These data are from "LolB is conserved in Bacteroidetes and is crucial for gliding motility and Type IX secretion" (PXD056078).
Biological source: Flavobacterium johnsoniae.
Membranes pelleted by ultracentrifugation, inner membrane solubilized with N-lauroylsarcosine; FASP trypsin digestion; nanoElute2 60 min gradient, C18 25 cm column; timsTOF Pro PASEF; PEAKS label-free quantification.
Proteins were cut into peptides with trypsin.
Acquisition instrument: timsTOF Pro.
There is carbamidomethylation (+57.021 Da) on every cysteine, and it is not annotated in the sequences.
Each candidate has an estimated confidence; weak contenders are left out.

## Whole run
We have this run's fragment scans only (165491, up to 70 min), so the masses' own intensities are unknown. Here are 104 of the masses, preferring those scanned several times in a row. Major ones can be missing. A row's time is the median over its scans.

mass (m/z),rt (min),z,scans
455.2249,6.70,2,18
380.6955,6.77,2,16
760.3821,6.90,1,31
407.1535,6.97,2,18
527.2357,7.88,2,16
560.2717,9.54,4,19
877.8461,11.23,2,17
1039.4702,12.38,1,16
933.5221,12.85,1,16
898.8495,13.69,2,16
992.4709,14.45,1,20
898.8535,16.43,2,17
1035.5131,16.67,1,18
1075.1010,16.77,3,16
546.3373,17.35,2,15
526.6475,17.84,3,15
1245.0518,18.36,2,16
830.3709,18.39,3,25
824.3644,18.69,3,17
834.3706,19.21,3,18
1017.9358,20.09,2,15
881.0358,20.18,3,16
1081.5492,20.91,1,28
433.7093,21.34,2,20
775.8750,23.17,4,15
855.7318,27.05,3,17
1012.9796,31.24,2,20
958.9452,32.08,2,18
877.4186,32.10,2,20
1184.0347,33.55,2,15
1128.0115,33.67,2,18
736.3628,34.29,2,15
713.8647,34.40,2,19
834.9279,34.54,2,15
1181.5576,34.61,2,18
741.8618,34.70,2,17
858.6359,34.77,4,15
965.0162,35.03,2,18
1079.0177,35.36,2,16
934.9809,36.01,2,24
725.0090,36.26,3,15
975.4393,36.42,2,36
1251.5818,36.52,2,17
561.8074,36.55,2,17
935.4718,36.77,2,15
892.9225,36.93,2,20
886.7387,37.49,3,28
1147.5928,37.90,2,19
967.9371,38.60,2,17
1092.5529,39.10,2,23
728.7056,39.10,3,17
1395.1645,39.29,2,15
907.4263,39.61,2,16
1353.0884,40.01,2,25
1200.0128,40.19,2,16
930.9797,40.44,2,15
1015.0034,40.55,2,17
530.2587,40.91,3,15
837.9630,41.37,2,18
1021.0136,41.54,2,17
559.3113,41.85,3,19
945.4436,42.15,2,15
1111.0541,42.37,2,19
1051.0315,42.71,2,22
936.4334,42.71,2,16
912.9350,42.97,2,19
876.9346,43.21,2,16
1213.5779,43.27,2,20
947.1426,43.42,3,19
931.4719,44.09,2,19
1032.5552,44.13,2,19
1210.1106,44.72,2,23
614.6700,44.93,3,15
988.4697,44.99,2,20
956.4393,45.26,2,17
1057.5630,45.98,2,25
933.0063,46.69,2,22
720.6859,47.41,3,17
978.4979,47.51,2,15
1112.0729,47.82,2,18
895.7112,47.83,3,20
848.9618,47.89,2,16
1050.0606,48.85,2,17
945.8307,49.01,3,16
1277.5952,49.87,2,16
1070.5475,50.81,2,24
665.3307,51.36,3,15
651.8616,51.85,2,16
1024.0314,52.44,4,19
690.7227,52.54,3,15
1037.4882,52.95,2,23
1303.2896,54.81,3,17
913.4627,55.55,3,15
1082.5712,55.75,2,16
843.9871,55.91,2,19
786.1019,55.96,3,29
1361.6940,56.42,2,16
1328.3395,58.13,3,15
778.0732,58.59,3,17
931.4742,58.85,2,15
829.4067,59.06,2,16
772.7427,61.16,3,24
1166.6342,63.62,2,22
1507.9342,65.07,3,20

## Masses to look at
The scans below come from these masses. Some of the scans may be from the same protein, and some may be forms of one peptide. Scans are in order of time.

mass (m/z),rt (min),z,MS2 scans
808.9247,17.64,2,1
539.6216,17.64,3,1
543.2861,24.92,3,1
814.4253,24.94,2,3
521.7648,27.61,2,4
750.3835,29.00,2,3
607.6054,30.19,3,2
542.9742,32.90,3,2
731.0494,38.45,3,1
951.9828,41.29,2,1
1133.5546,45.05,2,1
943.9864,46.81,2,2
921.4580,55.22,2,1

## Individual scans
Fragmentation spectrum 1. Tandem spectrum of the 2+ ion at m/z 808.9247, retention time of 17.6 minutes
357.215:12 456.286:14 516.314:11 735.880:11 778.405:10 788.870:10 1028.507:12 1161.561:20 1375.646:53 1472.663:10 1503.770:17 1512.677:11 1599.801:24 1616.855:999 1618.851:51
Candidate sequences: {"LKDVNGDGKVDLTDK": 0.90}
Protein: TonB-linked outer membrane protein, SusC/RagA family (SAMN05444388_103166, A0A1M5KPX7)
Fragment assignments:
y11: 1161.56
y13 +DV: 1375.65
y14 +K: 1503.77
b3 +LKD: 357.22
b4 +V: 456.29
b14 2+: 735.88
precursor: 1616.86

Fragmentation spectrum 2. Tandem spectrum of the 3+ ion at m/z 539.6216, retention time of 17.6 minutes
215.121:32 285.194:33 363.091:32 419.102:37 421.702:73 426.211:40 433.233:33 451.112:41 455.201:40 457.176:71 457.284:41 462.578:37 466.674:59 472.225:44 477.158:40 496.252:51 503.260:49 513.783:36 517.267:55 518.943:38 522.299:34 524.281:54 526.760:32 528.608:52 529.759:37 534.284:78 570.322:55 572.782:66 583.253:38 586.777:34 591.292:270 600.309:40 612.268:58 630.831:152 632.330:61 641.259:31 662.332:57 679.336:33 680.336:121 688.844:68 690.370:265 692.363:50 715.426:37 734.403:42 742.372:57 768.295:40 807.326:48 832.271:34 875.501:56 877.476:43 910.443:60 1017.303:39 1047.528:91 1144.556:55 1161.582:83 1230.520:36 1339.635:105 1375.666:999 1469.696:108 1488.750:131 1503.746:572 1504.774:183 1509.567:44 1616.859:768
Same neutral mass as scan 1, at another charge and at about the same time. Recurring here: that scan's y11, y13 and y14.
Candidate sequences: {"LKDVNGDGKVDLTDK": 0.99}
Protein: TonB-linked outer membrane protein, SusC/RagA family (SAMN05444388_103166, A0A1M5KPX7)
Fragment assignments:
y5: 591.29
y6 +V: 690.37
y10: 1047.53
y11 +N: 1161.58
y12 2+ +V: 630.83
y13 +D: 1375.67
y14 +K: 1503.75
b5: 570.32
b7 +GD: 742.37
b10 2+ +GKV: 513.78
y11-NH3: 1144.56
y11-NH3 2+: 572.78
y13-H2O 2+: 679.34
internal GKV: 285.19

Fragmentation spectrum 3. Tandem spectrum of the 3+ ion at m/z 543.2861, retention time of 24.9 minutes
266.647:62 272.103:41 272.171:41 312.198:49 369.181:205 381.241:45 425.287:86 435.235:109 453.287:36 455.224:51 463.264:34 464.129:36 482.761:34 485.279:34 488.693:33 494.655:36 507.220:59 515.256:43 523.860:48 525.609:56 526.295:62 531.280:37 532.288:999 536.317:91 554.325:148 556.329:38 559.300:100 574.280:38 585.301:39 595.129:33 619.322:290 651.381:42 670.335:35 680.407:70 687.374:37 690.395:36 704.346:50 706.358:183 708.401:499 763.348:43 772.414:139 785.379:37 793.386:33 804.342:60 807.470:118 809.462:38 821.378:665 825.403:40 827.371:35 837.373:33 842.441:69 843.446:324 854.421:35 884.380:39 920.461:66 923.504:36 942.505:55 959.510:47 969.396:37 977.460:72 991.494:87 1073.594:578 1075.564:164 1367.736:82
Candidate sequences: {"KNPLTPGVDSSPYPR": 0.99}
Protein: TonB-linked outer membrane protein, SusC/RagA family (SAMN05444388_103166, A0A1M5KPX7)
Fragment assignments:
y2 +PR: 272.17
y3 +Y: 435.24
y4 +P: 532.29
y4 2+: 266.65
y5 +S: 619.32
y6 +S: 706.36
y7 +D: 821.38
y9 +GV: 977.46
b4: 453.29
b5 +T: 554.33
b6 +P: 651.38
b7 +G: 708.40
b8 +V: 807.47
y4-NH3: 515.26
y7-NH3: 804.34
b5-H2O: 536.32
b7-H2O: 690.40
b13-NH3 2+: 670.34
a3: 312.20
a4: 425.29
a7: 680.41

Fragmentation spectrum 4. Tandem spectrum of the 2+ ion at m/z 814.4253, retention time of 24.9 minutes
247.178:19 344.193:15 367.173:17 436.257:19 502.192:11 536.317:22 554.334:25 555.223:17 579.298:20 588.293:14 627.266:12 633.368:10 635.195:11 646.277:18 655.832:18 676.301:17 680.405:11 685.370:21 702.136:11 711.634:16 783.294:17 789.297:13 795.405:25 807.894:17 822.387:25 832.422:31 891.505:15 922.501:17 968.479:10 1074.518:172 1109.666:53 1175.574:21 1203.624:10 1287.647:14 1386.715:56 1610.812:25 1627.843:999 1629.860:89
Candidate sequences: {"KNPLTPGVDSSPYPR": 0.60}
Protein: TonB-linked outer membrane protein, SusC/RagA family (SAMN05444388_103166, A0A1M5KPX7), if the peptide is right
Fragment assignments:
y10: 1074.52
y11 +T: 1175.57
y11 2+: 588.29
b5: 554.33
b9: 922.50
b4-NH3: 436.26
b5-H2O: 536.32
b6-H2O: 633.37
precursor: 1627.84

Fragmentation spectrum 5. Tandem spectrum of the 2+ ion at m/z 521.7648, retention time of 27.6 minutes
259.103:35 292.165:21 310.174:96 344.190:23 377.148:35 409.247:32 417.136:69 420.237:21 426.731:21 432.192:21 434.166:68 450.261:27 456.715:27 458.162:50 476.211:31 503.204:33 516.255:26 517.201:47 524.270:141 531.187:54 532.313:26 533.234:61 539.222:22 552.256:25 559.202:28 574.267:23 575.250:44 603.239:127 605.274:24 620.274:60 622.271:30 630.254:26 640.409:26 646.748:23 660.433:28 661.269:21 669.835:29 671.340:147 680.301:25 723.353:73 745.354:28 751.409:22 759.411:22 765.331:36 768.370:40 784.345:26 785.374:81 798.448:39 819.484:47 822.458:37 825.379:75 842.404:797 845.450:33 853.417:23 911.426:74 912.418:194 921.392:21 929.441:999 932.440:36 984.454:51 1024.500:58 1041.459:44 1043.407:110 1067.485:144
Candidate sequences: {"LSGNFDVYK": 0.99}
Protein: TonB-linked outer membrane protein, SusC/RagA family (SAMN05444388_103166, A0A1M5KPX7)
Fragment assignments:
y2 +YK: 310.17
y3 +V: 409.25
y4 +D: 524.27
y5 +F: 671.34
y6 +N: 785.37
y7 +G: 842.40
y8 +S: 929.44
y2-H2O: 292.17
y6-NH3: 768.37
y7-NH3: 825.38
y8-H2O: 911.43
y8-NH3: 912.42
y8-NH3 2+: 456.72
internal SGN: 259.10
internal NFD: 377.15
internal GNFD: 434.17
internal NFDV: 476.21

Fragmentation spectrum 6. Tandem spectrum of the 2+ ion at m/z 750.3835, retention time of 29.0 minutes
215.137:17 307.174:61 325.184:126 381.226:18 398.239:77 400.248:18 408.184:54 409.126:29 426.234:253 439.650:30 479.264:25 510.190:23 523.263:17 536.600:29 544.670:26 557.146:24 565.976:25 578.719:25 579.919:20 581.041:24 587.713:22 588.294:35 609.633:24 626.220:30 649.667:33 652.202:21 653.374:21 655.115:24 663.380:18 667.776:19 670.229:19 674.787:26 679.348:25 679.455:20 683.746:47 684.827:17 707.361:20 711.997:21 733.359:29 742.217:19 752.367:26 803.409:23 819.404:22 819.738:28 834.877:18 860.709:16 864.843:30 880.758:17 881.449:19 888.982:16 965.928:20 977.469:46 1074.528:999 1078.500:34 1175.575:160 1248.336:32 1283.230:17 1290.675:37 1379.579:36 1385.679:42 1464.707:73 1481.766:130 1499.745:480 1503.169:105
Candidate sequences: {"NPLTPGVDSSPYPR": 0.90}
Protein: TonB-linked outer membrane protein, SusC/RagA family (SAMN05444388_103166, A0A1M5KPX7)
Fragment assignments:
y9: 977.47
y10 +P: 1074.53
y11 +T: 1175.58
y11 2+: 588.29
y13 +PL: 1385.68
b3 +NPL: 325.18
b4 +T: 426.23
b9: 881.45
b3-H2O: 307.17
a4: 398.24
precursor: 1499.75

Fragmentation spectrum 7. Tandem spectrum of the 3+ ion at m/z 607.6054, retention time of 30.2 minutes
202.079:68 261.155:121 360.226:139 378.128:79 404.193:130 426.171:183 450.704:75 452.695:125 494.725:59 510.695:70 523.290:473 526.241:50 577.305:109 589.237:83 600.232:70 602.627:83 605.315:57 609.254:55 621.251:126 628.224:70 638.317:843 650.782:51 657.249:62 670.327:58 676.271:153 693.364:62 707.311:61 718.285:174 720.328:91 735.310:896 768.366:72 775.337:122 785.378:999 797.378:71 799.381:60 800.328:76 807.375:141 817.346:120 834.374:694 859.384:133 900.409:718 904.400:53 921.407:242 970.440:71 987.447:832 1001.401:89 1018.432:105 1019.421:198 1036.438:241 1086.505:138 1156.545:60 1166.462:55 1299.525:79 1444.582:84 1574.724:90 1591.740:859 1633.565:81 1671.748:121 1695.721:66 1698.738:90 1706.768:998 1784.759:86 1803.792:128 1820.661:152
Candidate sequences: {"NDGRYEVSDFDYVGGK": 0.99}
Protein: TonB-linked outer membrane protein, SusC/RagA family (SAMN05444388_103166, A0A1M5KPX7)
Fragment assignments:
y3 +GGK: 261.16
y4 +V: 360.23
y5 +Y: 523.29
y6 +D: 638.32
y7 +F: 785.38
y8 +D: 900.41
y8 2+: 450.70
y9 +S: 987.45
y10 +V: 1086.51
y14: 1591.74
y15 +D: 1706.77
b6: 735.31
b7 +V: 834.37
b8 +S: 921.41
b9 +D: 1036.44
y7-NH3: 768.37
y14-NH3: 1574.72
b4-NH3: 426.17
b5-NH3: 589.24
b6-NH3: 718.29
b7-NH3: 817.35
b8-NH3 2+: 452.70
b9-H2O: 1018.43
b9-NH3: 1019.42
b10-NH3: 1166.46
b12-NH3: 1444.58
b14-H2O 2+: 800.33
a2: 202.08
a6: 707.31
internal DFD: 378.13

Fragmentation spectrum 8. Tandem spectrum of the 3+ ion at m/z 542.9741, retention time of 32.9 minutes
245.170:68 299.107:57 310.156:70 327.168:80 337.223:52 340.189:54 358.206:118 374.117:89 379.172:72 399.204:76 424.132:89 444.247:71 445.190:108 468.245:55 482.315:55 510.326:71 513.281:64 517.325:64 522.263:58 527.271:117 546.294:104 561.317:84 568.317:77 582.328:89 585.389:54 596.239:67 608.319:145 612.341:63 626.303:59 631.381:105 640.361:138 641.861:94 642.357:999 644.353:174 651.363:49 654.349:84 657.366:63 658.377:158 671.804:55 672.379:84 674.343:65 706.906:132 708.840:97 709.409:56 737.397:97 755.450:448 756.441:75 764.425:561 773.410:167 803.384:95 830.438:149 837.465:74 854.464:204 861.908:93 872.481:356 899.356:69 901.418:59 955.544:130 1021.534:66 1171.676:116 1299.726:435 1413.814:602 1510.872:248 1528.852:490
Candidate sequences: {"VDLTDKTVIGNINPK": 0.99}
Protein: TonB-linked outer membrane protein, SusC/RagA family (SAMN05444388_103166, A0A1M5KPX7)
Fragment assignments:
y3 +NPK: 358.21
y6 +GNI: 642.36
y7 +I: 755.45
y9 +TV: 955.54
y12 +TDK: 1299.73
y13 2+ +L: 706.91
y14 2+ +D: 764.43
b7: 773.41
b8 +V: 872.48
y5-NH3: 568.32
y12-NH3 2+: 641.86
b6-H2O: 654.35
b8-H2O: 854.46
b10-NH3 2+: 513.28
internal DKTV: 444.25
internal DLTD: 445.19

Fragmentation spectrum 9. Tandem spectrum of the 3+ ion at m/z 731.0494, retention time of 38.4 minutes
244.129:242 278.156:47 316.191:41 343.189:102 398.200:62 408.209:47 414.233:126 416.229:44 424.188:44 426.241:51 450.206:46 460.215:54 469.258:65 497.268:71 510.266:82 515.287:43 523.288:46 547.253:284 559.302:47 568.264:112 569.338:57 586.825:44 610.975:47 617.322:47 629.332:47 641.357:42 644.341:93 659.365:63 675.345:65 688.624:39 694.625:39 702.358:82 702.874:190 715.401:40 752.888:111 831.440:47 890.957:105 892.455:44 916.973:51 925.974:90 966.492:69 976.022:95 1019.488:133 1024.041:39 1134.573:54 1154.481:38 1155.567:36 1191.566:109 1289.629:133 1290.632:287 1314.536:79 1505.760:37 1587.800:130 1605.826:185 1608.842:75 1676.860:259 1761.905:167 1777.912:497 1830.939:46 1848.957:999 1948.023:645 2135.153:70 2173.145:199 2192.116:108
Candidate sequences: {"SGVVATATTLVGDGSSLKPGDMK": 0.99}
Protein: TonB-linked outer membrane protein, SusC/RagA family (SAMN05444388_103166, A0A1M5KPX7)
Fragment assignments:
y2 +MK: 278.16
y4 +GD: 450.21
y5 +P: 547.25
y6 +K: 675.35
y10 2+: 510.27
y12 +GD: 1191.57
y13 +V: 1290.63
y14 2+ +L: 702.36
y15 2+ +T: 752.89
y16 +T: 1605.83
y17 +A: 1676.86
y18 +T: 1777.91
y19 +A: 1848.96
y20 +V: 1948.02
y21 2+ +V: 1024.04
b3 +SGV: 244.13
b5 +VA: 414.23
b6 +T: 515.29
y16-H2O: 1587.80
y19-H2O: 1830.94
b6-H2O: 497.27

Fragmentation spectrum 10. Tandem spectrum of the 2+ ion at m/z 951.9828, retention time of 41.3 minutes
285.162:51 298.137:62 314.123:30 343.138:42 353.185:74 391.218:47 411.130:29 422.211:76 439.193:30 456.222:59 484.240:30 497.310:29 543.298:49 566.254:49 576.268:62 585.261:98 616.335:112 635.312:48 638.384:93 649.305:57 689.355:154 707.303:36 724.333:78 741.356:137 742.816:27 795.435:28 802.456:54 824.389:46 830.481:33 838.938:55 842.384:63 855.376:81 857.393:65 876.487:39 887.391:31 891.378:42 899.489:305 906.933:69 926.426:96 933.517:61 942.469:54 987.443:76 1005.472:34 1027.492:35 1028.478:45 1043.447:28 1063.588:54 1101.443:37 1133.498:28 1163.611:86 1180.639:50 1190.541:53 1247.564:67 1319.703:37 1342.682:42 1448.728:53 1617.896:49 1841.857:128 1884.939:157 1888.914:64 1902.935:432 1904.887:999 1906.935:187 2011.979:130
Candidate sequences: {"LNTLTLGYTAPEM(+15.99)FTSK": 0.90}
Protein: TonB-linked outer membrane protein, SusC/RagA family (SAMN05444388_103166, A0A1M5KPX7)
Fragment assignments:
y7: 855.38
y8 +A: 926.43
y9 +T: 1027.49
y10 +Y: 1190.54
y11 +G: 1247.56
b8: 876.49
b6-H2O: 638.38
Looks chimeric with: NNGGIEGVTYPILADTNR [z=2] - b4 343.14, b5 456.22, b6 585.26, y6 689.36, b8 741.36, b10 1005.47, y10 1163.61, y12 1319.70

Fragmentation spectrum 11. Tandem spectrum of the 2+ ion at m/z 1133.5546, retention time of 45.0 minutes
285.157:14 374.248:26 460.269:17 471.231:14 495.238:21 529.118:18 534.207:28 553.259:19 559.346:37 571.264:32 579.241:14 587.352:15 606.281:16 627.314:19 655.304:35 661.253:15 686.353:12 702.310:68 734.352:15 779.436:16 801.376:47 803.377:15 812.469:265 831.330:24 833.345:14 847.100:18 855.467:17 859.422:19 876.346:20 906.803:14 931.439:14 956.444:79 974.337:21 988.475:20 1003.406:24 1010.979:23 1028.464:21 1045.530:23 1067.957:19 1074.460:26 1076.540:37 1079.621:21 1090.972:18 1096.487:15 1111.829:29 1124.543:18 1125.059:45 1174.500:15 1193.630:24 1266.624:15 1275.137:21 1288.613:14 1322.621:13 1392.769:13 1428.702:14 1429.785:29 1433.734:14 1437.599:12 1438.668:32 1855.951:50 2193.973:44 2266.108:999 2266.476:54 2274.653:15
Candidate sequences: {"NMGETQNTGFEATLNVVAIEK": 0.90}
Protein: TonB-linked outer membrane protein, SusC/RagA family (SAMN05444388_103166, A0A1M5KPX7)
Fragment assignments:
y4: 460.27
y5 +V: 559.35
y20 2+: 1076.54
b6: 661.25
b8 +NT: 876.35
precursor-H2O 2+: 1124.54
precursor-NH3 2+: 1125.06

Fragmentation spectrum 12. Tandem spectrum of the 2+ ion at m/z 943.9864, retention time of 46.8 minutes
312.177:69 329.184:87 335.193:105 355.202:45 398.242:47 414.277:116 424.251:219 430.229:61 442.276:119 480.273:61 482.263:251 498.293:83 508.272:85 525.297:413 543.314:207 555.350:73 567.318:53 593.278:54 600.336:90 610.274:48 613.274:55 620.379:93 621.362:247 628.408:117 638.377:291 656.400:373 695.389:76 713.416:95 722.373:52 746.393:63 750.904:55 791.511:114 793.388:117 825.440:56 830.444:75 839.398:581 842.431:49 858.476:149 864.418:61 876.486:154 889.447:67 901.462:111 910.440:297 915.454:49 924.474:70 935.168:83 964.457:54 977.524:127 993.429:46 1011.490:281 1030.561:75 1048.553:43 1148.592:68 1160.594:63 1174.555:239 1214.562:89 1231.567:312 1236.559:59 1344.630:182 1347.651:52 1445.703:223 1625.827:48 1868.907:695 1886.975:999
Against scan 10, the neutral mass is about 15.99 Da lighter. Recurring here: scan 10's b8. Shifted by that mass: scan 10's y7 to 839.40, y8 to 910.44, y9 to 1011.49, y10 to 1174.56, y11 to 1231.57.
Candidate sequences: {"LNTLTLGYTAPEMFTSK": 0.99}
Protein: TonB-linked outer membrane protein, SusC/RagA family (SAMN05444388_103166, A0A1M5KPX7)
Fragment assignments:
y3 +TSK: 335.19
y4 +F: 482.26
y7 +PEM: 839.40
y8 +A: 910.44
y9 +T: 1011.49
y10 +Y: 1174.56
y11 +G: 1231.57
y12 +L: 1344.63
y13 +T: 1445.70
b3 +LNT: 329.18
b5 +LT: 543.31
b6 +L: 656.40
b7 +G: 713.42
b8 +Y: 876.49
b9 +T: 977.52
b10 +A: 1048.55
y11-NH3: 1214.56
b4-H2O: 424.25
b5-H2O: 525.30
b6-H2O: 638.38
b8-H2O: 858.48
b10-H2O: 1030.56
a6: 628.41
internal NTLT: 430.23

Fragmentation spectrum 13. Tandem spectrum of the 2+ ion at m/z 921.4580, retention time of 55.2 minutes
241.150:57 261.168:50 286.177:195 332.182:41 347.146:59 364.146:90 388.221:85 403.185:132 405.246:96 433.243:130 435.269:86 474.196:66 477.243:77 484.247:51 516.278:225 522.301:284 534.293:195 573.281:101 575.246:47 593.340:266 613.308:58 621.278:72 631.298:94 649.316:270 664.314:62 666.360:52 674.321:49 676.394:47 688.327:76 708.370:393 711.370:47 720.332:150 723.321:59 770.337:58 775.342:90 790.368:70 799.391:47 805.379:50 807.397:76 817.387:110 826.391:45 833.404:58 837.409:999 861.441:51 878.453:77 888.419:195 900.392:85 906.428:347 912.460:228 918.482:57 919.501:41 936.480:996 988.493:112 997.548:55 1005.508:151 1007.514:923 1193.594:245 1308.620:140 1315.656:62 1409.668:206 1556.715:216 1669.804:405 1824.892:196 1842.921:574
Candidate sequences: {"TAIFTDWAVEDASFLR": 0.99}
Protein: TonB-linked outer membrane protein, SusC/RagA family (SAMN05444388_103166, A0A1M5KPX7)
Fragment assignments:
y3 +FLR: 435.27
y4 +S: 522.30
y5 +A: 593.34
y6 +D: 708.37
y7 +E: 837.41
y8 +V: 936.48
y9 +A: 1007.51
y10 +W: 1193.59
y11 +D: 1308.62
y12 +T: 1409.67
y13 +F: 1556.72
y14 +I: 1669.80
b3 +TAI: 286.18
b4 +F: 433.24
b5 +T: 534.29
b6 +D: 649.32
b8 +WA: 906.43
b9 +V: 1005.51
y8-H2O: 918.48
b5-H2O: 516.28
b6-H2O: 631.30
b7-H2O: 817.39
b8-H2O: 888.42
a4: 405.25
precursor-H2O 2+: 912.46
internal TDWA: 474.20

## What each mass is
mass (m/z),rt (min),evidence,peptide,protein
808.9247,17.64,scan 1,LKDVNGDGKVDLTDK,"TonB-linked outer membrane protein, SusC/RagA family (A0A1M5KPX7)"
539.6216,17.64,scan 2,LKDVNGDGKVDLTDK,"TonB-linked outer membrane protein, SusC/RagA family (A0A1M5KPX7)"
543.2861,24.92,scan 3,KNPLTPGVDSSPYPR,"TonB-linked outer membrane protein, SusC/RagA family (A0A1M5KPX7)"
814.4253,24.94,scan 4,KNPLTPGVDSSPYPR (uncertain),"TonB-linked outer membrane protein, SusC/RagA family (A0A1M5KPX7), if the peptide is right"
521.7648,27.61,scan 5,LSGNFDVYK,"TonB-linked outer membrane protein, SusC/RagA family (A0A1M5KPX7)"
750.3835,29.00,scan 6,NPLTPGVDSSPYPR,"TonB-linked outer membrane protein, SusC/RagA family (A0A1M5KPX7)"
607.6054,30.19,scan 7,NDGRYEVSDFDYVGGK,"TonB-linked outer membrane protein, SusC/RagA family (A0A1M5KPX7)"
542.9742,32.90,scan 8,VDLTDKTVIGNINPK,"TonB-linked outer membrane protein, SusC/RagA family (A0A1M5KPX7)"
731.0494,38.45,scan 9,SGVVATATTLVGDGSSLKPGDMK,"TonB-linked outer membrane protein, SusC/RagA family (A0A1M5KPX7)"
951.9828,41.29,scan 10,LNTLTLGYTAPEM(+15.99)FTSK,"TonB-linked outer membrane protein, SusC/RagA family (A0A1M5KPX7)"
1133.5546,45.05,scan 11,NMGETQNTGFEATLNVVAIEK,"TonB-linked outer membrane protein, SusC/RagA family (A0A1M5KPX7)"
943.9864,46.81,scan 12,LNTLTLGYTAPEMFTSK,"TonB-linked outer membrane protein, SusC/RagA family (A0A1M5KPX7)"
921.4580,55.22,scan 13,TAIFTDWAVEDASFLR,"TonB-linked outer membrane protein, SusC/RagA family (A0A1M5KPX7)"

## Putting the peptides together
- Scans 1, 2, 3, 5, 6, 7, 8, 9, 10, 11, 12 and 13: 10 peptides of TonB-linked outer membrane protein, SusC/RagA family (SAMN05444388_103166, A0A1M5KPX7). These scans cover residues 723-731, 754-774, 832-847, 852-898, 989-1021 and 1054-1068 of its 1080 residues. Scan 4 may belong here too.